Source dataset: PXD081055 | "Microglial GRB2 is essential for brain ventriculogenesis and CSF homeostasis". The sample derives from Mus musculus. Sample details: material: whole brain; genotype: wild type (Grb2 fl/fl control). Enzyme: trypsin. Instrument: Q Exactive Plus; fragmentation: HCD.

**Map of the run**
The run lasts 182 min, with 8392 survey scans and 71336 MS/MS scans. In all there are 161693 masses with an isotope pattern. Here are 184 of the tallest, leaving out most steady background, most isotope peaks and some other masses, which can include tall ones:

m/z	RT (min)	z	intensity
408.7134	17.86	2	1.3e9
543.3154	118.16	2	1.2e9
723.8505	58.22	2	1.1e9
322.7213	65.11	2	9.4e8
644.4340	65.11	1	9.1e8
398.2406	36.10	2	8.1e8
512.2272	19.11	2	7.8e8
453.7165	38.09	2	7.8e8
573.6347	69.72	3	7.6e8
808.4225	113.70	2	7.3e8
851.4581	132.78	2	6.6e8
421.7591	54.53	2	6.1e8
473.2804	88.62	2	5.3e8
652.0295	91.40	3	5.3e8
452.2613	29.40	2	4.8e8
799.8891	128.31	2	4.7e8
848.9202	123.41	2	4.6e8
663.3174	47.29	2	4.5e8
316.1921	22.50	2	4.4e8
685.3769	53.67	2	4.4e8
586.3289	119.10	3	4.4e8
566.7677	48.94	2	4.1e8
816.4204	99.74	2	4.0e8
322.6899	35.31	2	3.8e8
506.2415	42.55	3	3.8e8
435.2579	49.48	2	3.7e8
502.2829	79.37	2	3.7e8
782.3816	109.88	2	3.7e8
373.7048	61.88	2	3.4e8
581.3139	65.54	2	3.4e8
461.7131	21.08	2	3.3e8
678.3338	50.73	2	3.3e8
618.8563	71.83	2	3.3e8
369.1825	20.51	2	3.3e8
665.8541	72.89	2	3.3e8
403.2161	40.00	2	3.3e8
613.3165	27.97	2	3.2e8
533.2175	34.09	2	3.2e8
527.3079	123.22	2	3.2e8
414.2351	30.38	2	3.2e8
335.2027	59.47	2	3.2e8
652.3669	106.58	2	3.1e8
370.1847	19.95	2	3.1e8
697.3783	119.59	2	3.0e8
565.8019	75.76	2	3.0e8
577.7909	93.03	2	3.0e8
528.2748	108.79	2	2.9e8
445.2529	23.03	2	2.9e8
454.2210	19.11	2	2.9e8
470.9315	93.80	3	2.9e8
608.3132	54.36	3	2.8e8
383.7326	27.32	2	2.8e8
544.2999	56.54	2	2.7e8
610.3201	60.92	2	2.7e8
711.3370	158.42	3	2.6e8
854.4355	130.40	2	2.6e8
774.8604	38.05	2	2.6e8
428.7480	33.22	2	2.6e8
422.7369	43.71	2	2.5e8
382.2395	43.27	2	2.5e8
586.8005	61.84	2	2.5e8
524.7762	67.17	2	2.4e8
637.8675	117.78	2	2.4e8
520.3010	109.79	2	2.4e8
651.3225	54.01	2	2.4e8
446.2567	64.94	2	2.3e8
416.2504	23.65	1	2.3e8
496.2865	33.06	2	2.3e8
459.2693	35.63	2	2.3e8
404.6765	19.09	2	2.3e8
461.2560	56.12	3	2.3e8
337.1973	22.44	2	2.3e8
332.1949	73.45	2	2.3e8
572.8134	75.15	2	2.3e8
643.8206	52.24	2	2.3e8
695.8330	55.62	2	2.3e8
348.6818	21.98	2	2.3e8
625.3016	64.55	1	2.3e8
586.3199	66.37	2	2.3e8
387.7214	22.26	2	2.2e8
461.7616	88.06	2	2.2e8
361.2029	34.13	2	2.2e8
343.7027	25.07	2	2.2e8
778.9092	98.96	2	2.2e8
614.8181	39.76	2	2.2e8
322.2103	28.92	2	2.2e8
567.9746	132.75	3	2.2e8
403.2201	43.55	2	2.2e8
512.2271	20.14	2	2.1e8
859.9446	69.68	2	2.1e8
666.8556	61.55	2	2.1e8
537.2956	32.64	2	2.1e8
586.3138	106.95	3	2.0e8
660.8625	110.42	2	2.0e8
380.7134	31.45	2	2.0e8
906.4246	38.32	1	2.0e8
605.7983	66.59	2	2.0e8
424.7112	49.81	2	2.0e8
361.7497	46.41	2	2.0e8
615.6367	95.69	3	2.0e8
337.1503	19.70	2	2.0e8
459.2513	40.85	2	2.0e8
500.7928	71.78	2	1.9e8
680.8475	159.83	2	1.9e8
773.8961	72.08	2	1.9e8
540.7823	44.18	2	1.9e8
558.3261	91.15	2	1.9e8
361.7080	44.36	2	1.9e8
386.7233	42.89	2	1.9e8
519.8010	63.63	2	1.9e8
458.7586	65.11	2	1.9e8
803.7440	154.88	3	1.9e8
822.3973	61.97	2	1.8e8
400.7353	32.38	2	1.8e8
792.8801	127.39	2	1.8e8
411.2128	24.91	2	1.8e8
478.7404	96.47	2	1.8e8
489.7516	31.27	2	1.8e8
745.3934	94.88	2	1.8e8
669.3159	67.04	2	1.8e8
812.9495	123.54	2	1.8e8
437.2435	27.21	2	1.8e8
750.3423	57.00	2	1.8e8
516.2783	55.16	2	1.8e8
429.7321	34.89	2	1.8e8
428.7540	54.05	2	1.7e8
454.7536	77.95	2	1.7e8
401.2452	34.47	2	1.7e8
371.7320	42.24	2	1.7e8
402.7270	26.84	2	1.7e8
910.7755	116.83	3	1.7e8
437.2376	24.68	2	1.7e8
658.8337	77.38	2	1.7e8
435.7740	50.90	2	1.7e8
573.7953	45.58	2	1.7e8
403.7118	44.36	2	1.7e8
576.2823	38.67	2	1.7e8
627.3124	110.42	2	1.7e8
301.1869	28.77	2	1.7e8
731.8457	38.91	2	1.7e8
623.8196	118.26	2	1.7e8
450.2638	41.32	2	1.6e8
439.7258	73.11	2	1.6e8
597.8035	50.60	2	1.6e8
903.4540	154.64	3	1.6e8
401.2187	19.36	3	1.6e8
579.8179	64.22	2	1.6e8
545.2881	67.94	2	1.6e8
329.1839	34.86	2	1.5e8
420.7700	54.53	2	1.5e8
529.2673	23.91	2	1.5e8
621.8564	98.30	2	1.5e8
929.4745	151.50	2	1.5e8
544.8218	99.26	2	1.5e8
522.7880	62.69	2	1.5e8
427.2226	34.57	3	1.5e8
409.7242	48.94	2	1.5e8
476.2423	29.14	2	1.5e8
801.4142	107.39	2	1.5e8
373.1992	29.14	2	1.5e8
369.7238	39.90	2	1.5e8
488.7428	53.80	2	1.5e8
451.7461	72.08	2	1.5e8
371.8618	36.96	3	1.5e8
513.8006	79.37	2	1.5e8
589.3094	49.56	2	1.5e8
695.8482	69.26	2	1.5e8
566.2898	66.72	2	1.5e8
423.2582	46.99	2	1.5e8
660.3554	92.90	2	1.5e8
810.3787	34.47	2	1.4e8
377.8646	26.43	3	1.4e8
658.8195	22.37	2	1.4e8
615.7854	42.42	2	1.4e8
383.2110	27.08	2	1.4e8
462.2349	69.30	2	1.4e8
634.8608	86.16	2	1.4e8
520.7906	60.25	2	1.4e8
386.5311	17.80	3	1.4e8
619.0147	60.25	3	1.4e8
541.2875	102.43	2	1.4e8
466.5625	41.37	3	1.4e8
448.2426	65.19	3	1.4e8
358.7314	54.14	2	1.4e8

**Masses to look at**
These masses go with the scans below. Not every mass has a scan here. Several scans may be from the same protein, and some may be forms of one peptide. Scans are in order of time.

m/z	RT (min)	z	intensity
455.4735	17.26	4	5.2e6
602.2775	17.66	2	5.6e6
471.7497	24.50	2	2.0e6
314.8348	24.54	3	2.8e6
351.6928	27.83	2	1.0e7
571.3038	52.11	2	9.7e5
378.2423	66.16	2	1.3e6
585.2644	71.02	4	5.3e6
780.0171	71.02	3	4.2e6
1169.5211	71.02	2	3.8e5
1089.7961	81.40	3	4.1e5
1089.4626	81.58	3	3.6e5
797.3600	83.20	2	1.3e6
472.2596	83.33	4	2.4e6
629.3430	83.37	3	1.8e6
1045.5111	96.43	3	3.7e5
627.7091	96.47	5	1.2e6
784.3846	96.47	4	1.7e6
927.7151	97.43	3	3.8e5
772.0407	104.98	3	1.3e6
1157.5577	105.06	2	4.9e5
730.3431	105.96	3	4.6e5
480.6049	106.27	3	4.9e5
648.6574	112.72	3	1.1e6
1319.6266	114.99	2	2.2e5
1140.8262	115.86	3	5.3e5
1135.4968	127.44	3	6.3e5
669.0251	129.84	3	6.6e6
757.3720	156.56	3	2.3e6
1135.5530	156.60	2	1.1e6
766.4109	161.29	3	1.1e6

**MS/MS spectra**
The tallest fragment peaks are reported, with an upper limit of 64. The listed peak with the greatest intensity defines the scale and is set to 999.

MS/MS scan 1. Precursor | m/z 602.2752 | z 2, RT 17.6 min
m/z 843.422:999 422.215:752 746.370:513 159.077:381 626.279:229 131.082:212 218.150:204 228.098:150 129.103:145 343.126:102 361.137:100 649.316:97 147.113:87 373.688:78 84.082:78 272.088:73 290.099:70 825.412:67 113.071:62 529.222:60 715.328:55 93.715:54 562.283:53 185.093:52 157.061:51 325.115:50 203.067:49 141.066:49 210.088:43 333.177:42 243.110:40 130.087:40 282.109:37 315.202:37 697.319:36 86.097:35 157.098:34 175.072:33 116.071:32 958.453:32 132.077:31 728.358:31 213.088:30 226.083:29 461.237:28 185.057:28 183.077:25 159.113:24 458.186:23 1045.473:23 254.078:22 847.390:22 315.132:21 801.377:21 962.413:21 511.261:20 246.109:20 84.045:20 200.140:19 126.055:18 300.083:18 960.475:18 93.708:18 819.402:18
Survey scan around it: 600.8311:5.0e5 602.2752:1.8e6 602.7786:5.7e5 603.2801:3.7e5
Suggested sequence: ASSDPPSTQDAK (prob. 0.99)
Matched peaks:
  84.045 immonium Q-17
  84.082 immonium K-17
  129.103 y1-18
  130.087 y1-17
  131.082 a2
  141.066 b2-18
  147.113 y1
  157.061 internal-SS-18
  157.098 internal-PS-28
  159.077 b2
  175.072 internal-SS
  185.057 internal-SD-18
  185.093 internal-PS
  200.140 y2-18
  203.067 internal-SD
  213.088 internal-DP
  218.150 y2
  228.098 b3-18
  246.109 b3
  272.088 internal-SSD-18
  290.099 internal-SSD
  315.132 internal-QDA
  333.177 y3
  343.126 b4-18
  361.137 b4
  373.688 y7^2
  422.215 y8^2
  458.186 b5
  461.237 y4
  529.222 internal-PSTQD
  562.283 y5
  626.279 internal-PPSTQD
  649.316 y6
  728.358 y7-18
  746.370 y7
  825.412 y8-18
  843.422 y8
  958.453 y9
  1045.473 y10

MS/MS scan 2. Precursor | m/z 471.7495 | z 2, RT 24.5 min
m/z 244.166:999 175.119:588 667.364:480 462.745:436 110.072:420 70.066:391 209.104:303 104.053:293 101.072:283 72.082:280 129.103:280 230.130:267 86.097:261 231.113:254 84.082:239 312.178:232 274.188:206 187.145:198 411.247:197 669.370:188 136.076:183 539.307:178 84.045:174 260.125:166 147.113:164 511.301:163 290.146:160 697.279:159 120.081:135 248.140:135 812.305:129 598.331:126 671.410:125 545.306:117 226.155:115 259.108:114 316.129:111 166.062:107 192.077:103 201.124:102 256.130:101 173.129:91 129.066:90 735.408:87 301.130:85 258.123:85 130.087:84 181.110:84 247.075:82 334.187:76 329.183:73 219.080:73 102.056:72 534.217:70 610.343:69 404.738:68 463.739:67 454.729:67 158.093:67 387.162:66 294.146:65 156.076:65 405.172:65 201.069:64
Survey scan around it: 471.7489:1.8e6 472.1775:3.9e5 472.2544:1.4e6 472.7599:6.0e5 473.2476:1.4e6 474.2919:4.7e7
Suggested sequence: QFGAQVHR (prob. 0.99)
Matched peaks:
  72.082 immonium V
  84.045 immonium Q-17
  101.072 a1
  110.072 immonium H
  120.081 immonium F
  158.093 y1-17
  175.119 y1
  248.140 a2
  258.123 b2-18
  259.108 b2-17
  312.178 y2
  316.129 b3-17
  334.187 y6^2
  411.247 y3
  462.745 parent-18^2
  539.307 y4
  610.343 y5
  667.364 y6

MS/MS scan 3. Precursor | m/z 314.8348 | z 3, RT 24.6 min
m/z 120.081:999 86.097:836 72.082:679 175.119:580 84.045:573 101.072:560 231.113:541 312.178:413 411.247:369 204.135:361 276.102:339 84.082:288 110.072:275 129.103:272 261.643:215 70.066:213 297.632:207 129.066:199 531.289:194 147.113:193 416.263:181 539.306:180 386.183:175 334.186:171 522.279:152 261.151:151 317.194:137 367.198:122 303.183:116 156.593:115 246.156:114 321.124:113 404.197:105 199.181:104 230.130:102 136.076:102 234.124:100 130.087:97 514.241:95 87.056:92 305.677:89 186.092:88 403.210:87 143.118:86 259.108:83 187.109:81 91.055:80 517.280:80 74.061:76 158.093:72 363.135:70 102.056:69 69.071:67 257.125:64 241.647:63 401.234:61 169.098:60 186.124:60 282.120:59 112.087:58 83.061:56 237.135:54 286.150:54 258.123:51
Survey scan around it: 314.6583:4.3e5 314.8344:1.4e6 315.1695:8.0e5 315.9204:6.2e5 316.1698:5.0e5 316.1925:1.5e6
The same neutral mass as scan 2, in a different charge state and at about the same time. The peaks in common include that scan's y1, y2, y3, y4 and y6^2.
Suggested sequence: QFGAQVHR (prob. 0.99)
Matched peaks:
  72.082 immonium V
  84.045 immonium Q-17
  101.072 a1
  110.072 immonium H
  112.087 immonium R-17
  120.081 immonium F
  129.066 internal-GA
  156.593 y2^2
  158.093 y1-17
  175.119 y1
  237.135 internal-VH
  257.125 internal-GAQ
  258.123 b2-18
  259.108 b2-17
  261.643 y4-17^2
  305.677 y5^2
  312.178 y2
  334.186 y6^2
  386.183 b4-18
  404.197 b4
  411.247 y3
  514.241 b5-18
  522.279 y4-17
  539.306 y4

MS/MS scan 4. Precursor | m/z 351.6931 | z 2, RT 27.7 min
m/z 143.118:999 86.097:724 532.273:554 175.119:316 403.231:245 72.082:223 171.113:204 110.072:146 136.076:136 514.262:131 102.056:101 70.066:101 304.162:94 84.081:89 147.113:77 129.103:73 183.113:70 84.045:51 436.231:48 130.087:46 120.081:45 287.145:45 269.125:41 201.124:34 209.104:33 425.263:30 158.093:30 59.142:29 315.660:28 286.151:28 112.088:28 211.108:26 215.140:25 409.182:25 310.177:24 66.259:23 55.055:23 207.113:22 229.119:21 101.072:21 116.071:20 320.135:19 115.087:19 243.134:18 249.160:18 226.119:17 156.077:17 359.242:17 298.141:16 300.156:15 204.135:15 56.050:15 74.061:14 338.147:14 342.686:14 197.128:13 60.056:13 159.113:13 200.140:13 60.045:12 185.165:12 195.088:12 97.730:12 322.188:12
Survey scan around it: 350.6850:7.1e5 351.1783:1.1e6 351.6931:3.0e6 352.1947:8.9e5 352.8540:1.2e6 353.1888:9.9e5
Suggested sequence: AVEGAAGK (prob. 0.80)
Matched peaks:
  72.082 immonium V
  84.045 immonium E-18
  84.081 immonium K-17
  102.056 immonium E
  129.103 y1-18
  130.087 y1-17
  143.118 a2
  147.113 y1
  171.113 b2
  201.124 internal-VE-28
  204.135 y2
  211.108 internal-VE-18
  229.119 internal-VE
  300.156 b3
  342.686 parent-18^2
  403.231 y5
  514.262 y6-18
  532.273 y6

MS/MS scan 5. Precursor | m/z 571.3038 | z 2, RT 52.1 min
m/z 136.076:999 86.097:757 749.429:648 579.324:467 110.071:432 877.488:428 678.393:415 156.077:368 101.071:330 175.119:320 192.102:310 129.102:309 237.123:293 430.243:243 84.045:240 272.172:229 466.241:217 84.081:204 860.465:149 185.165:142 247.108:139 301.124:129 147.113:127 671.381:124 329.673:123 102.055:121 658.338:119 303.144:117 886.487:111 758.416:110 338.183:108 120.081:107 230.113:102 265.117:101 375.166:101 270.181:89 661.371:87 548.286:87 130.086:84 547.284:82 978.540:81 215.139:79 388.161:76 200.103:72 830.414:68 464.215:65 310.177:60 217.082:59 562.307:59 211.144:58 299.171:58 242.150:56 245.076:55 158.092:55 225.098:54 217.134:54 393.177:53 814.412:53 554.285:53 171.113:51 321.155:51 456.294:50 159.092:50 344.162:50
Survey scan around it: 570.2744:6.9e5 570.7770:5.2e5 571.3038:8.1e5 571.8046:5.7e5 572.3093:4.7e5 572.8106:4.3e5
Suggested sequence: YTQAVIQYR (prob. 0.99)
Matched peaks:
  84.045 immonium Q-17
  86.097 immonium L/I
  101.071 immonium Q
  136.076 immonium Y
  158.092 y1-17
  171.113 internal-AV
  175.119 y1
  200.103 internal-QA
  230.113 internal-TQ
  237.123 a2
  242.150 internal-IQ
  247.108 b2-18
  265.117 b2
  299.171 internal-QAV
  321.155 y2-17
  338.183 y2
  375.166 b3-18
  393.177 b3
  464.215 b4
  466.241 y3
  579.324 y4
  661.371 y5-17
  678.393 y5
  749.429 y6
  860.465 y7-17
  877.488 y7
  978.540 y8

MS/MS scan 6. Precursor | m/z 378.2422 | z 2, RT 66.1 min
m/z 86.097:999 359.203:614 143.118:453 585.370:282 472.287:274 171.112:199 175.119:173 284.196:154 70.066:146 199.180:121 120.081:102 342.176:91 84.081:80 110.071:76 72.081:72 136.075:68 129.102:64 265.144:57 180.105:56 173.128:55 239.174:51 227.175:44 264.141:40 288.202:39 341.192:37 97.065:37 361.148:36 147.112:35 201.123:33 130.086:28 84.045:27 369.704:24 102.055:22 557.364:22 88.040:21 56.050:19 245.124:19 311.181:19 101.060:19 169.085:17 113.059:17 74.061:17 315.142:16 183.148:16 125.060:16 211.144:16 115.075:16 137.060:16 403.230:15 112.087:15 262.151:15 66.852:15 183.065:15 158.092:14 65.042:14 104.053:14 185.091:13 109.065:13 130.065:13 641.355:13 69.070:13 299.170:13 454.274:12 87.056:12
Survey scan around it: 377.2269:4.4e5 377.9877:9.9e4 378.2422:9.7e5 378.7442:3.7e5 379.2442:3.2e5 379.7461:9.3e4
Suggested sequence: GLLLPSR (prob. 0.95)
Matched peaks:
  70.066 immonium P
  86.097 immonium L/I
  112.087 immonium R-17
  143.118 a2
  158.092 y1-17
  171.112 b2
  175.119 y1
  183.148 internal-LP-28
  185.091 internal-PS
  199.180 internal-LL-28
  211.144 internal-LP
  227.175 internal-LL
  245.124 y2-17
  262.151 y2
  284.196 b3
  341.192 y3-18
  342.176 y3-17
  359.203 y3
  454.274 y4-18
  472.287 y4
  585.370 y5

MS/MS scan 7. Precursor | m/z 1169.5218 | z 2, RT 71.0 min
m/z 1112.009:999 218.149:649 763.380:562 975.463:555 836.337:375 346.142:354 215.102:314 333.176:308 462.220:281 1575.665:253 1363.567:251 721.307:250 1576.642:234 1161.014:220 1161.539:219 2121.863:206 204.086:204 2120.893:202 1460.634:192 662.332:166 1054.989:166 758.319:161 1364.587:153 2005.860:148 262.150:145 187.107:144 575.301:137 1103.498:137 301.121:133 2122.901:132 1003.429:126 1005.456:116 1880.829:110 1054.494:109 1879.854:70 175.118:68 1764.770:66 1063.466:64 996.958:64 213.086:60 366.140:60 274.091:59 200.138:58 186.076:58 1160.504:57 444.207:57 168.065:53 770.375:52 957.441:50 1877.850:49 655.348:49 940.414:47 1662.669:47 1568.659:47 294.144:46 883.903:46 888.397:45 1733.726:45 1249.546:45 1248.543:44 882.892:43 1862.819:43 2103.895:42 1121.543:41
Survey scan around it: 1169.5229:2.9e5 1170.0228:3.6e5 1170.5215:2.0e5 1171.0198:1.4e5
Suggested sequence: DPVQCSRDVM[+15.9949]ICPDTSLEDAK (prob. 0.99)
Matched peaks:
  187.107 internal-DV-28
  200.138 y2-18
  213.086 b2
  215.102 internal-DV
  218.149 y2
  294.144 b3-18
  333.176 y3
  444.207 y4-18
  462.220 y4
  575.301 y5
  662.332 y6
  763.380 y7
  957.441 y9-18
  975.463 y9
  1003.429 b18^2
  1054.494 y19-18^2
  1054.989 y19-17^2
  1063.466 y19^2
  1103.498 y20-17^2
  1112.009 y20^2
  1160.504 parent-18^2
  1161.014 parent-17^2
  1363.567 b12
  1460.634 b13
  1575.665 b14
  1880.829 y17-18
  2005.860 b18
  2103.895 b19-17
  2120.893 b19

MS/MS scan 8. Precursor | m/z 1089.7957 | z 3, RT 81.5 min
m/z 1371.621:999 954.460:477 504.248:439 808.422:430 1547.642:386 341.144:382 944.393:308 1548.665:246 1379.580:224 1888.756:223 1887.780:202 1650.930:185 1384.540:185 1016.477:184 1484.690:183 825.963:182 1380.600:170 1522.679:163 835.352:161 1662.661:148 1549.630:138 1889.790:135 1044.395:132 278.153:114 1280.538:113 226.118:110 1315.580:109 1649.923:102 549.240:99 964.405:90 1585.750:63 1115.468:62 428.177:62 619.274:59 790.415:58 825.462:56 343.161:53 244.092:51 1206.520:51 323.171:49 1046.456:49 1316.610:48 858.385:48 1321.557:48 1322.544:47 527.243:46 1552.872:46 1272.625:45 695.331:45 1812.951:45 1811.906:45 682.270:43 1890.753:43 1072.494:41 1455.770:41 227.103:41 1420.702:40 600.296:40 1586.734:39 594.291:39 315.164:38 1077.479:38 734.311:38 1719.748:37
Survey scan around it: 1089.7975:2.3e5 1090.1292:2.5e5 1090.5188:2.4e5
Suggested sequence: DAGVKEEETSSM[+15.9949]VPQDPEDELETDDPEMK with an M+1 precursor (prob. 0.99)
Matched peaks:
  244.092 b3
  278.153 y2
  315.164 a4
  341.144 internal-PQD
  343.161 b4
  504.248 y4
  600.296 b6
  619.274 y5
  682.270 internal-PQDPED
  734.311 y6
  835.352 y7
  858.385 b8
  944.393 y16^2
  964.405 y8
  1046.456 b10
  1077.479 y9
  1115.468 b11-18
  1206.520 y10
  1280.538 b12
  1321.557 y11
  1379.580 b13
  1547.642 y13
  1662.661 y14
  1719.748 b16
  1887.780 y16

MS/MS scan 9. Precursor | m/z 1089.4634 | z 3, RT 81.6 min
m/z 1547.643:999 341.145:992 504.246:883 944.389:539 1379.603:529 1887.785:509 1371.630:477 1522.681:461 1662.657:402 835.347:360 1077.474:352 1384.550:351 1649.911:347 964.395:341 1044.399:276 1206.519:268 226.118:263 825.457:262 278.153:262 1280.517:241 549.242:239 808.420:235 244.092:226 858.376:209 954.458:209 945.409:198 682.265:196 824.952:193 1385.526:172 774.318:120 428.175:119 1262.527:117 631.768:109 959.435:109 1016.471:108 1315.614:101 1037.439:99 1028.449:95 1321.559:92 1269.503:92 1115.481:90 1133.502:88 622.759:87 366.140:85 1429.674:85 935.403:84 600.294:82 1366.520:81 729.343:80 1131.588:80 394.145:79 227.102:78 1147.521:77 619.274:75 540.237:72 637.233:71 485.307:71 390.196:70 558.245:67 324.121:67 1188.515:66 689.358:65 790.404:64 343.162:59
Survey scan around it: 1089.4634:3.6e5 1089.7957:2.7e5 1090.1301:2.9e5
Suggested sequence: DAGVKEEETSSM[+15.9949]VPQDPEDELETDDPEMK (prob. 0.99)
Matched peaks:
  226.118 internal-PQ
  227.102 internal-PE
  244.092 b3
  278.153 y2
  341.145 internal-PQD
  343.162 b4
  504.246 y4
  558.245 b11-18^2
  600.294 b6
  619.274 y5
  631.768 b12-18^2
  682.265 internal-PQDPED
  729.343 b7
  774.318 y13^2
  835.347 y7
  858.376 b8
  935.403 y16-18^2
  944.389 y16^2
  959.435 b9
  964.395 y8
  1028.449 b10-18
  1077.474 y9
  1115.481 b11-18
  1133.502 b11
  1188.515 y10-18
  1206.519 y10
  1262.527 b12-18
  1269.503 y22^2
  1280.517 b12
  1321.559 y11
  1379.603 b13
  1547.643 y13
  1662.657 y14
  1887.785 y16

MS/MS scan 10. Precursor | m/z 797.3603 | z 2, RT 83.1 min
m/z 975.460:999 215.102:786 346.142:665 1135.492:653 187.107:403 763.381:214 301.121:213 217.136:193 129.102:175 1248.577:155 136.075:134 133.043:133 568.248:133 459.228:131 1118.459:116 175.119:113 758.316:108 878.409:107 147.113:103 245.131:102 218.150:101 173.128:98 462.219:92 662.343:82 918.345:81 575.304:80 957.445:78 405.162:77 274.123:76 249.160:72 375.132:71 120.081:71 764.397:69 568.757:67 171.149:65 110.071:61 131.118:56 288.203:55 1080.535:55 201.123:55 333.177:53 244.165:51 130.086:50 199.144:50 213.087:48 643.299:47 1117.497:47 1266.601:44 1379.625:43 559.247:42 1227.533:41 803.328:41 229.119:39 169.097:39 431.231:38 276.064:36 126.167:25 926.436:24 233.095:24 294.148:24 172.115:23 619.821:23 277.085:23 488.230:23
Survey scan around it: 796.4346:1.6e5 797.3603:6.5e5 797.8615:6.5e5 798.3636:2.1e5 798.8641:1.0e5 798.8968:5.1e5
Relative to scan 7, this peptide measures about 744.32 Da lighter. The peaks in common include that scan's y2, y3, y4, y5, y7 and y9.
Suggested sequence: DVMIC[+57.0215]PDTSLEDAK (prob. 0.99)
Matched peaks:
  129.102 y1-18
  130.086 y1-17
  133.043 immonium C(cam)
  147.113 y1
  187.107 a2
  201.123 y2-17
  213.087 internal-PD
  215.102 b2
  217.136 internal-MI-28
  218.150 y2
  245.131 internal-MI
  274.123 internal-IC[+57.0215]
  333.177 y3
  346.142 b3
  405.162 internal-MIC[+57.0215]
  431.231 a4
  459.228 b4
  462.219 y4
  488.230 y9^2
  559.247 y10-18^2
  568.248 y10^2
  575.304 y5
  763.381 y7
  878.409 y8
  957.445 y9-18
  975.460 y9
  1118.459 y10-17
  1135.492 y10
  1248.577 y11
  1379.625 y12

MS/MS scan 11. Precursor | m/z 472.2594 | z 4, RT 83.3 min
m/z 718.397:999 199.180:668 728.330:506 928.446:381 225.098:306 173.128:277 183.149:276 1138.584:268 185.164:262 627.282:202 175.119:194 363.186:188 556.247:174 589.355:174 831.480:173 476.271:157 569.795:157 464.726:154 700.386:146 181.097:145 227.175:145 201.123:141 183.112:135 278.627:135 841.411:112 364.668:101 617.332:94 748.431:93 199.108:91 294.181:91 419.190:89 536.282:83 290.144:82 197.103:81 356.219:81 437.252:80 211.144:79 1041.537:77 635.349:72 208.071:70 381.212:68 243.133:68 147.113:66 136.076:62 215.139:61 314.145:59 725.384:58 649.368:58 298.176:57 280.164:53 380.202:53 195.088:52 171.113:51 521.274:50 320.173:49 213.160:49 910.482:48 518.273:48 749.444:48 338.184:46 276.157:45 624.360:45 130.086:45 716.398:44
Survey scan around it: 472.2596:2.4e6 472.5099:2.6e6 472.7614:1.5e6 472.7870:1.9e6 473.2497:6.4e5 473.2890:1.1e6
Suggested sequence: VISHPTLPISITAHEDR (prob. 0.99)
Matched peaks:
  175.119 y1
  185.164 a2
  213.160 b2
  278.627 y4^2
  280.164 internal-PIS-18
  290.144 y2
  298.176 internal-PIS
  314.145 y5^2
  320.173 internal-ISH-18
  338.184 internal-ISH
  364.668 y6^2
  380.202 y10^3
  419.190 y3
  437.252 b4
  464.726 y8^2
  521.274 y9^2
  556.247 y4
  569.795 y10^2
  617.332 b6-18
  627.282 y5
  635.349 b6
  725.384 y13^2
  728.330 y6
  748.431 b7
  841.411 y7
  928.446 y8
  1041.537 y9
  1138.584 y10
Probable second peptide in the scan: LIEILSEK (2+), giving y1 147.113, b2 227.175, y2 276.157, b3 356.219, y3 363.186, y4 476.271, y5 589.355, y6 718.397, y7 831.480

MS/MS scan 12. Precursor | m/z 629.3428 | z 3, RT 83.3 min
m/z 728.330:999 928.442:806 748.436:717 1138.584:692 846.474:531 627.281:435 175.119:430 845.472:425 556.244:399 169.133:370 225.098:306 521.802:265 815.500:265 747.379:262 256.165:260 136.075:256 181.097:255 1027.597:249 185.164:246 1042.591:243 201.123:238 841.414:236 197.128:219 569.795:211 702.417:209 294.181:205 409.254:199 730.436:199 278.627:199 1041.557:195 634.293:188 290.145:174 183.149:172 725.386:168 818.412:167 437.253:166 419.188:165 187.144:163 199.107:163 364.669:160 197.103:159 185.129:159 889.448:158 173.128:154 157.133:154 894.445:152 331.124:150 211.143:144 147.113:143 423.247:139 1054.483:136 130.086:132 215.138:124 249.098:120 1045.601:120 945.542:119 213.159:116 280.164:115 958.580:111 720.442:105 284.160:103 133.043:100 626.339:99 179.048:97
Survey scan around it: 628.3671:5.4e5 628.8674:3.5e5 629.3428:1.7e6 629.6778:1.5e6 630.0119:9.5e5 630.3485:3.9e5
The same neutral mass as scan 11, at another charge and at about the same time. Shared peaks include scan 11's y5, y6, y6^2, y7, y8, y10, y10^2 and y13^2.
Suggested sequence: VISHPTLPISITAHEDR (prob. 0.99)
Matched peaks:
  173.128 internal-IS-28
  175.119 y1
  181.097 internal-PT-18
  183.149 internal-LP-28
  185.164 a2
  187.144 internal-TL-28
  197.103 internal-SH-28
  197.128 internal-TL-18
  199.107 internal-PT
  201.123 internal-IS
  211.143 internal-LP
  213.159 b2
  215.138 internal-TL
  225.098 internal-SH
  278.627 y4^2
  290.145 y2
  364.669 y6^2
  409.254 a4
  419.188 y3
  423.247 b8^2
  437.253 b4
  556.244 y4
  569.795 y10^2
  626.339 y11^2
  627.281 y5
  720.442 a7
  725.386 y13^2
  728.330 y6
  748.436 b7
  841.414 y7
  928.442 y8
  958.580 b9
  1027.597 b10-18
  1045.601 b10
  1138.584 y10

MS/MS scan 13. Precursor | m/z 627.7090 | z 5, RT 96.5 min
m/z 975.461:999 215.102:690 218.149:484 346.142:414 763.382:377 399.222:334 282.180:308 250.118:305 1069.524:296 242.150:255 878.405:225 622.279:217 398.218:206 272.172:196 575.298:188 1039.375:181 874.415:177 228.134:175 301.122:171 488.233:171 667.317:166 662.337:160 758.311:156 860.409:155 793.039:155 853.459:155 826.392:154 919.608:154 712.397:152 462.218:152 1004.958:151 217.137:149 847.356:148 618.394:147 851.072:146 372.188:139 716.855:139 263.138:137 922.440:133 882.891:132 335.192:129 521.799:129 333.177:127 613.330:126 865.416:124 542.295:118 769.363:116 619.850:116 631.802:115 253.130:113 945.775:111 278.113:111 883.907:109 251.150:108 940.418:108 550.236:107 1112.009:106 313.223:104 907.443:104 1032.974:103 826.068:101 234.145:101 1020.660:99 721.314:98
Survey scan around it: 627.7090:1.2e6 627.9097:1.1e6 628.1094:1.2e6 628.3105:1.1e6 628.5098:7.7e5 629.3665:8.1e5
Against scan 7, the neutral mass is about 796.48 Da heavier. The peaks in common include that scan's y2, y3, y4, y5, y6, y7, y9 and y20^2.
Suggested sequence: VTVAGLAGKDPVQCSRDVM[+15.9949]ICPDTSLEDAK (prob. 0.90)
Matched peaks:
  218.149 y2
  228.134 internal-VAG
  242.150 internal-AGL
  282.180 b3-18
  333.177 y3
  372.188 internal-AGKD
  462.218 y4
  488.233 y9^2
  575.298 y5
  662.337 y6
  763.382 y7
  860.409 y8-18
  878.405 y8
  945.775 y27^3
  975.461 y9
  1004.958 y18-18^2
  1112.009 y20^2

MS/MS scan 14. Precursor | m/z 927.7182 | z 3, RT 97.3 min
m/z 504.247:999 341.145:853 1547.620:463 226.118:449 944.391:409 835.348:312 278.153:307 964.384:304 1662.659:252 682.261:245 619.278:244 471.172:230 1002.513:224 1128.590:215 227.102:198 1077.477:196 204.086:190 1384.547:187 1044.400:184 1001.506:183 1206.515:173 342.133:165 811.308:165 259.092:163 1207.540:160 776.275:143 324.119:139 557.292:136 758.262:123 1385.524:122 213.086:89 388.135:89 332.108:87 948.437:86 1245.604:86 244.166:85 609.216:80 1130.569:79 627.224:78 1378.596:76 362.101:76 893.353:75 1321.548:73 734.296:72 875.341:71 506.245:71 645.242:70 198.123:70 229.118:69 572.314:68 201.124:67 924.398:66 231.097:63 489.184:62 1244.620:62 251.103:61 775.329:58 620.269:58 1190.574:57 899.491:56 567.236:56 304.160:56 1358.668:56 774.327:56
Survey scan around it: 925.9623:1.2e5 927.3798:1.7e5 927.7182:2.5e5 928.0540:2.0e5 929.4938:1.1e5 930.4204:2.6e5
Suggested sequence: EEETSSMVPQDPEDELETDDPEMK with an M+1 precursor (prob. 0.99)
Matched peaks:
  198.123 internal-PQ-28
  213.086 internal-DP
  226.118 internal-PQ
  227.102 internal-PE
  231.097 a2
  259.092 b2
  278.153 y2
  332.108 internal-TDD
  341.145 internal-PQD
  388.135 b3
  471.172 b4-18
  489.184 b4
  504.247 y4
  567.236 internal-PQDPE
  619.278 y5
  645.242 b6-18
  734.296 y6
  774.327 y13^2
  776.275 b7-18
  835.348 y7
  875.341 b8-18
  893.353 b8
  944.391 y16^2
  964.384 y8
  1077.477 y9
  1206.515 y10
  1321.548 y11
  1547.620 y13
  1662.659 y14

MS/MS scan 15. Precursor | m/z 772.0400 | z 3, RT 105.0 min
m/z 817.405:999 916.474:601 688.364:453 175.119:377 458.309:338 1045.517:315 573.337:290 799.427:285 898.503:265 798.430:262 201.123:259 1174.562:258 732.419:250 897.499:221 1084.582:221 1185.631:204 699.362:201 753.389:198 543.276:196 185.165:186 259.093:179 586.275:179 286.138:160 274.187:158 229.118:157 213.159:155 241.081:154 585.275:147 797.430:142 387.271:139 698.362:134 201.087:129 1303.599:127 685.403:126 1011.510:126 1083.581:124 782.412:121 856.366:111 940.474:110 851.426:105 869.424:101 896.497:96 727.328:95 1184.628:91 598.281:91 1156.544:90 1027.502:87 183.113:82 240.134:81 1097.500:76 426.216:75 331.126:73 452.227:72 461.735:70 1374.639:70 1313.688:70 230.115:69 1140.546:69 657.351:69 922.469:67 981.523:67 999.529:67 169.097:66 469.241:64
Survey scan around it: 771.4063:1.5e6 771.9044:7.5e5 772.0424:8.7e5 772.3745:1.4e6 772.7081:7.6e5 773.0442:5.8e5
Suggested sequence: VLSNEPAASAAEEEVEDDALVR (prob. 0.99)
Matched peaks:
  169.097 internal-PA
  175.119 y1
  183.113 internal-LS-18
  185.165 a2
  201.087 internal-AE
  201.123 internal-LS
  213.159 b2
  229.118 internal-EV
  230.115 internal-AAS
  240.134 internal-PAA
  241.081 internal-EE-18
  259.093 internal-EE
  274.187 y2
  331.126 internal-SNE
  387.271 y3
  458.309 y4
  469.241 internal-PAASAA
  543.276 b5
  573.337 y5
  688.364 y6
  782.412 b8
  817.405 y7
  851.426 b9-18
  916.474 y8
  922.469 b10-18
  940.474 b10
  1011.510 b11
  1027.502 y9-18
  1045.517 y9
  1140.546 b12
  1156.544 y10-18
  1174.562 y10
  1303.599 y11
  1374.639 y12

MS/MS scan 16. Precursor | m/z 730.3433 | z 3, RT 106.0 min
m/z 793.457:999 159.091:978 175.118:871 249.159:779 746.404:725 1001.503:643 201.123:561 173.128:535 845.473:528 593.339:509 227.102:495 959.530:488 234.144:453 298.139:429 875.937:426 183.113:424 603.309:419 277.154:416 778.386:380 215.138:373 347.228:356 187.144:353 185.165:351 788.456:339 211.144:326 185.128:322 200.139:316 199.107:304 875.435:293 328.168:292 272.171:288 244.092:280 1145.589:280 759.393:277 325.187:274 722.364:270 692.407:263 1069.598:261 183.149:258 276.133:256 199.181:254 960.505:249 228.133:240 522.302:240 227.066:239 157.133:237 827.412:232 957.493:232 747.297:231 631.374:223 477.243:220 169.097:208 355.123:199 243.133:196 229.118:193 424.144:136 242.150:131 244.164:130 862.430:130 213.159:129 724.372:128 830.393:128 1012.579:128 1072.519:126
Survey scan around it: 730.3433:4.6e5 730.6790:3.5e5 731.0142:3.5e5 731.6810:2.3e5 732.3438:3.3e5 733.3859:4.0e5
Suggested sequence: EDQC[+57.0215]LTPEAWNVDQGVISK (prob. 0.90)
Matched peaks:
  159.091 immonium W
  215.138 y4-17^2
  227.066 b2-18
  234.144 y2
  298.139 internal-PEA
  347.228 y3
  355.123 b3-18
  631.374 y6
  746.404 y7
  747.297 b6
  845.473 y8
  1145.589 y10

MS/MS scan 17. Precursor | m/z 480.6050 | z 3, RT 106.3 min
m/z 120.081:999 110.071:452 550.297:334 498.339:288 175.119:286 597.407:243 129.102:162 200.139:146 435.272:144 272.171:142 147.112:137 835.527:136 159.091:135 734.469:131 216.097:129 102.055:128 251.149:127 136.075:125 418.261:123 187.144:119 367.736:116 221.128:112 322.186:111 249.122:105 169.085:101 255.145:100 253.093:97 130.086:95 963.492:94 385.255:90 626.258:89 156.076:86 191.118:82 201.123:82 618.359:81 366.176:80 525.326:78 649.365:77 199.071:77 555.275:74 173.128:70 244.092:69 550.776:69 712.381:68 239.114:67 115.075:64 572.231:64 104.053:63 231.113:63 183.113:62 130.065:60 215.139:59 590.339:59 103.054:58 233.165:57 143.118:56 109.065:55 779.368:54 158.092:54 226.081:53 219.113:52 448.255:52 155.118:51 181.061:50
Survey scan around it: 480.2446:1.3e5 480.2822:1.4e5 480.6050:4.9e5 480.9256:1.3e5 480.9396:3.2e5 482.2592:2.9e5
Suggested sequence: NEFTITHVLIPR (prob. 0.99)
Matched peaks:
  102.055 immonium E
  110.071 immonium H
  120.081 immonium F
  158.092 y1-17
  175.119 y1
  187.144 internal-TI-28
  215.139 internal-TI
  216.097 a2
  221.128 internal-FT-28
  226.081 b2-18
  231.113 internal-FT-18
  239.114 internal-TH
  244.092 b2
  249.122 internal-FT
  255.145 y2-17
  272.171 y2
  367.736 y6^2
  385.255 y3
  418.261 y7^2
  498.339 y4
  525.326 y9^2
  597.407 y5
  734.469 y6
Probable second peptide in the scan: NLLHQDAVDLFR (3+), giving y2 322.186, y3 435.272, y4 550.297, y5 649.365, y8 963.492

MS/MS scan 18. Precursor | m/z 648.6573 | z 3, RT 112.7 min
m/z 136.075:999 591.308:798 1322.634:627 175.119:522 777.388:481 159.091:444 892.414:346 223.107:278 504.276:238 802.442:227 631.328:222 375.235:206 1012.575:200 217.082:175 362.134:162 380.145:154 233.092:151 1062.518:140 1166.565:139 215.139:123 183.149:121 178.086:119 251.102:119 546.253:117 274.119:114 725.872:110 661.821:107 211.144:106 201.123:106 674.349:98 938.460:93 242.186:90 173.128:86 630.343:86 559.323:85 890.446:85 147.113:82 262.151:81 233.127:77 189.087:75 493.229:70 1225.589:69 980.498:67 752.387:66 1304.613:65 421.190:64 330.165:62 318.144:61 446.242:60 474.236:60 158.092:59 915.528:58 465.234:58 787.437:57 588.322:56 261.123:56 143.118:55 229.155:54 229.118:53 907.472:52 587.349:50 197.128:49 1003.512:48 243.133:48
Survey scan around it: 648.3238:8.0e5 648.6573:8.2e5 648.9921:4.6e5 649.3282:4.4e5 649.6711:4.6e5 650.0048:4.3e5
Suggested sequence: unassigned

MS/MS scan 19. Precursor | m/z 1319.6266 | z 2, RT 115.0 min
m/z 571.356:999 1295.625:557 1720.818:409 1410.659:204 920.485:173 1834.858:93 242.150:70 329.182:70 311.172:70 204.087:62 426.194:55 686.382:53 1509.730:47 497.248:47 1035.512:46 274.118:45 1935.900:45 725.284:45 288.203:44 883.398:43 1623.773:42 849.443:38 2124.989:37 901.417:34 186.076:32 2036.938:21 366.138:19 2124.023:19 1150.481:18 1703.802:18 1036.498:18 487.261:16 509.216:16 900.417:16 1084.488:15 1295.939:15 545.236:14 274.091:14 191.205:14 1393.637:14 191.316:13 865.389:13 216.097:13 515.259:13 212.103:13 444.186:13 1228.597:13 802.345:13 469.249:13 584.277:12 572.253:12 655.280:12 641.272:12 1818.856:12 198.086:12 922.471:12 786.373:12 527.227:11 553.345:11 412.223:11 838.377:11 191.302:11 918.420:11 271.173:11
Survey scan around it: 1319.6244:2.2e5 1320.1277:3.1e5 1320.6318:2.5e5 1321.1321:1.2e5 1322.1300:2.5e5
Suggested sequence: IQSWSTTNPNVDPYDAYDPSVLR (prob. 0.99)
Matched peaks:
  198.086 internal-QS-18
  212.103 internal-NP
  216.097 internal-QS
  242.150 b2
  271.173 y2-17
  274.118 internal-SW
  288.203 y2
  311.172 b3-18
  329.182 b3
  497.248 b4-18
  515.259 b4
  553.345 y5-18
  571.356 y5
  584.277 b5-18
  686.382 y6
  786.373 b7-18
  849.443 y7
  900.417 b8-18
  918.420 b8
  920.485 y8
  1035.512 y9
  1228.597 b11
  1295.625 y11
  1393.637 y12-17
  1410.659 y12
  1509.730 y13
  1623.773 y14
  1703.802 y15-17
  1720.818 y15
  1834.858 y16
  1935.900 y17
  2036.938 y18

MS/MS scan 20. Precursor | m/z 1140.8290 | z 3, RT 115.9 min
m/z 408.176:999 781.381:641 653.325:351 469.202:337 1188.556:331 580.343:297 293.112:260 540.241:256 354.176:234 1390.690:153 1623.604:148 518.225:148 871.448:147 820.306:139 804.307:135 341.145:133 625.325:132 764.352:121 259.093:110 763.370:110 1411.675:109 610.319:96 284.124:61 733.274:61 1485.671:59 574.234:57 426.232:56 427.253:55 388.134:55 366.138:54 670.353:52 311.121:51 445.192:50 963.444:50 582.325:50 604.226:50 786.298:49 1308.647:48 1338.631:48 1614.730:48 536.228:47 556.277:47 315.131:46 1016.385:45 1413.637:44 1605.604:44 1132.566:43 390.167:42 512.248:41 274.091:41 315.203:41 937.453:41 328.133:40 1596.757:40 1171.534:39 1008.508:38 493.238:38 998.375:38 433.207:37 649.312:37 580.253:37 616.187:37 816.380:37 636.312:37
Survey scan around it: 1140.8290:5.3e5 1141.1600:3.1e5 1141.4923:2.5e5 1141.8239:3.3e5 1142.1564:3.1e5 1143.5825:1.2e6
Suggested sequence: SVEEEMDPM[+15.9949]TEEEAPDAGLGVPQQDAIQPEY (prob. 0.85)
Matched peaks:
  284.124 internal-APD
  293.112 y2-18
  311.121 y2
  315.131 internal-QDA
  341.145 internal-PDAG
  354.176 internal-PQQ
  388.134 internal-EEE
  390.167 y3-18
  408.176 y3
  445.192 b4
  469.202 internal-PQQD
  518.225 y4-18
  536.228 y4
  540.241 internal-PQQDA
  574.234 b5
  604.226 internal-PM[+15.9949]TEE
  649.312 y5
  653.325 internal-PQQDAI
  733.274 internal-PM[+15.9949]TEEE
  820.306 b7
  963.444 y8
  1171.534 y10-17
  1188.556 y10
  1605.604 b14-18
  1623.604 b14

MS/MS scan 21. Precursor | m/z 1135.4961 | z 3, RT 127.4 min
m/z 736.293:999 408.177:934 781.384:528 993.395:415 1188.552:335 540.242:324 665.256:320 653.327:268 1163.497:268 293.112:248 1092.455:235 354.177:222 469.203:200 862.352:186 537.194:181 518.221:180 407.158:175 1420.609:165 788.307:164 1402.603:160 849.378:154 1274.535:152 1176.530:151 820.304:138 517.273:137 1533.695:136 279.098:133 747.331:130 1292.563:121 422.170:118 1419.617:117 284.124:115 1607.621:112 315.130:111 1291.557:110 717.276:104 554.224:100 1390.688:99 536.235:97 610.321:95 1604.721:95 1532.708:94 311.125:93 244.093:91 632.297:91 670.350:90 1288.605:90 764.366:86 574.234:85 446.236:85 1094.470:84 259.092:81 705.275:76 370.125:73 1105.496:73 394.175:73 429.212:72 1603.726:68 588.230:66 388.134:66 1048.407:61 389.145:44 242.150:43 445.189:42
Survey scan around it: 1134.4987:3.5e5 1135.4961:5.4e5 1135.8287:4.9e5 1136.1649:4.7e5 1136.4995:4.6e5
Compared with scan 20, this peptide measures about 16.00 Da lighter. The peaks in common include that scan's b4, b5, b7, y2, y3, y4 and y10. Shifted by that mass: that scan's b14 to 1607.621.
Suggested sequence: SVEEEMDPMTEEEAPDAGLGVPQQDAIQPEY (prob. 0.90)
Matched peaks:
  242.150 internal-AGL
  244.093 internal-DAG
  284.124 internal-APD
  293.112 y2-18
  311.125 y2
  315.130 internal-QDA
  354.177 internal-PQQ
  370.125 internal-EEE-18
  388.134 internal-EEE
  408.177 y3
  445.189 b4
  469.203 internal-PQQD
  518.221 y4-18
  536.235 y4
  540.242 internal-PQQDA
  574.234 b5
  588.230 internal-PMTEE
  632.297 y5-17
  653.327 internal-PQQDAI
  705.275 b6
  717.276 internal-PMTEEE
  820.304 b7
  1048.407 b9
  1188.552 y10
  1607.621 b14

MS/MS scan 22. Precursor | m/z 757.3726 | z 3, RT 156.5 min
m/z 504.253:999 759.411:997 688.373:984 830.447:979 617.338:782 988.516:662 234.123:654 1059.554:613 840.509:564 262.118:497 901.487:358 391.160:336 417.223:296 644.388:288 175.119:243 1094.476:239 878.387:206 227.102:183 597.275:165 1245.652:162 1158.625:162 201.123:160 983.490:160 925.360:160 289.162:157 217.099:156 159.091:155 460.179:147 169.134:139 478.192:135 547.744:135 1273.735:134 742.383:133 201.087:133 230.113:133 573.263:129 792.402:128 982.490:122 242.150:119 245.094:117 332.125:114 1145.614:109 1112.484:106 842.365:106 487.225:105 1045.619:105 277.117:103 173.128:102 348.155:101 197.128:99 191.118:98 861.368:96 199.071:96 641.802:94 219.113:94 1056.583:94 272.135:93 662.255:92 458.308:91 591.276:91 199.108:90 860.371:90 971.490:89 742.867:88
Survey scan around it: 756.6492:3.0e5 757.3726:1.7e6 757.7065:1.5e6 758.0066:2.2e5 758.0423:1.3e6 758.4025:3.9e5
Suggested sequence: NFESLSEAFSVASAAAALSQNR (prob. 0.99)
Matched peaks:
  173.128 internal-SL-28
  175.119 y1
  191.118 internal-AF-28
  201.087 internal-EA
  201.123 internal-SL
  219.113 internal-AF
  230.113 internal-ASA
  234.123 a2
  245.094 b2-17
  262.118 b2
  272.135 y2-17
  277.117 internal-FE
  289.162 y2
  348.155 internal-EAF
  391.160 b3
  417.223 y3
  460.179 b4-18
  478.192 b4
  487.225 y4-17
  504.253 y4
  573.263 b5-18
  591.276 b5
  617.338 y5
  688.373 y6
  742.383 y7-17
  759.411 y7
  830.447 y8
  860.371 b8-18
  861.368 b8-17
  878.387 b8
  901.487 y9
  971.490 y10-17
  988.516 y10
  1059.554 y11
  1094.476 b10-18
  1112.484 b10
  1158.625 y12
  1245.652 y13

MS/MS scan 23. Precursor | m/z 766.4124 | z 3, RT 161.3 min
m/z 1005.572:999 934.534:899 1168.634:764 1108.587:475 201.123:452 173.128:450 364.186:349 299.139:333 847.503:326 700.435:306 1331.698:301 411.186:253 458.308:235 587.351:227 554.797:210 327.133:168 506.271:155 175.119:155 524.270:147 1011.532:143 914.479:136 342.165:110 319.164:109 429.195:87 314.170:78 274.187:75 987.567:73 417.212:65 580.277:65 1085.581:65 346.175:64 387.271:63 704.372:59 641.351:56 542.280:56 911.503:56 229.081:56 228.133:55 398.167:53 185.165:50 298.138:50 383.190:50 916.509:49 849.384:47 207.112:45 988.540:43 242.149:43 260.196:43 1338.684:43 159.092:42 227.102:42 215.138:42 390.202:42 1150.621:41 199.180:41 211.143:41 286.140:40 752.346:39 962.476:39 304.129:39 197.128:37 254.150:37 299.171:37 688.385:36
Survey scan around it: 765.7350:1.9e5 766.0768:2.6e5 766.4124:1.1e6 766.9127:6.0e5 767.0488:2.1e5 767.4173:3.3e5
Suggested sequence: ITQYEKSLYYASFLEALVR with an M+3 precursor (prob. 0.99)
Matched peaks:
  173.128 internal-SL-28
  175.119 y1
  197.128 b2-18
  201.123 internal-SL
  215.138 b2
  274.187 y2
  299.139 internal-YY-28
  314.170 internal-LEA
  327.133 internal-YY
  346.175 internal-SLY-18
  364.186 internal-SLY
  387.271 y3
  390.202 internal-FLE
  458.308 y4
  587.351 y5
  700.435 y6
  847.503 y7
  934.534 y8
  987.567 y9-18
  988.540 y9-17
  1005.572 y9
  1150.621 y10-18
  1168.634 y10
  1331.698 y11

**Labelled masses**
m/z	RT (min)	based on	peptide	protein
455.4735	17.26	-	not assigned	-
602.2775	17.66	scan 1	ASSDPPSTQDAK	Camk4
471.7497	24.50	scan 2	QFGAQVHR	Cmas
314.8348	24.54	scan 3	QFGAQVHR	Cmas
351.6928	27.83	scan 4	AVEGAAGK (uncertain)	Fkbp5, if the peptide is right
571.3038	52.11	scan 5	YTQAVIQYR	Fkbp5
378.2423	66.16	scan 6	GLLLPSR	Tbcd (or a close relative)
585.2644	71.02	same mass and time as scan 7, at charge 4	DPVQCSRDVM[+15.9949]ICPDTSLEDAK	Park7
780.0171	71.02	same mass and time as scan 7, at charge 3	DPVQCSRDVM[+15.9949]ICPDTSLEDAK	Park7
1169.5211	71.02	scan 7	DPVQCSRDVM[+15.9949]ICPDTSLEDAK	Park7
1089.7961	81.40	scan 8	DAGVKEEETSSM[+15.9949]VPQDPEDELETDDPEMK with an M+1 precursor	Camk4
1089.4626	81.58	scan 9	DAGVKEEETSSM[+15.9949]VPQDPEDELETDDPEMK	Camk4
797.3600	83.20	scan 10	DVMIC[+57.0215]PDTSLEDAK	Park7
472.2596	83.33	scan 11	VISHPTLPISITAHEDR	Strn
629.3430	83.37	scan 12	VISHPTLPISITAHEDR	Strn
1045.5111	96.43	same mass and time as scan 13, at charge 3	VTVAGLAGKDPVQCSRDVM[+15.9949]ICPDTSLEDAK	Park7
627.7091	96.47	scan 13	VTVAGLAGKDPVQCSRDVM[+15.9949]ICPDTSLEDAK	Park7
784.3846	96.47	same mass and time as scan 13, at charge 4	VTVAGLAGKDPVQCSRDVM[+15.9949]ICPDTSLEDAK	Park7
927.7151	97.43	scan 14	EEETSSMVPQDPEDELETDDPEMK with an M+1 precursor	Camk4
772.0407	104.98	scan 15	VLSNEPAASAAEEEVEDDALVR	Tbcd
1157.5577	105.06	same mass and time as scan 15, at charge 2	VLSNEPAASAAEEEVEDDALVR	Tbcd
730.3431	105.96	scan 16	EDQC[+57.0215]LTPEAWNVDQGVISK	Strn
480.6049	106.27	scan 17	NEFTITHVLIPR	Stambp
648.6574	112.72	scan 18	not assigned	-
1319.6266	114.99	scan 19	IQSWSTTNPNVDPYDAYDPSVLR	Strn
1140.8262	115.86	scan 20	SVEEEMDPM[+15.9949]TEEEAPDAGLGVPQQDAIQPEY	Camk4
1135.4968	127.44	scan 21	SVEEEMDPMTEEEAPDAGLGVPQQDAIQPEY	Camk4
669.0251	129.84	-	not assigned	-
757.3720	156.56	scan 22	NFESLSEAFSVASAAAALSQNR	Rpn2
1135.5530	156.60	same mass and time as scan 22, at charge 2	NFESLSEAFSVASAAAALSQNR	Rpn2
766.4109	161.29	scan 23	ITQYEKSLYYASFLEALVR with an M+3 precursor	Eif3j1 (or a close relative)

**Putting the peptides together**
- Scans 1, 8, 9, 14, 20 and 21: 4 peptides of Calcium/calmodulin-dependent protein kinase type IV (Camk4, P08414). These scans cover residues 351-362, 402-430 and 439-469 of its 469 residues.
- Scans 6 and 15: 2 peptides of Tubulin-specific chaperone D (Tbcd, Q8BYA0). These scans cover residues 2-23 and 432-438 of its 1196 residues. 1 of the peptides could also come from a close relative.
- Scans 7, 10 and 13: 3 peptides of Parkinson disease protein 7 homolog (Park7, Q99LX0). These scans cover residues 33-62 of its 189 residues.
- Scans 11, 12, 16 and 19: 3 peptides of Striatin (Strn, O55106). These scans cover residues 313-331, 540-562 and 670-686 of its 780 residues.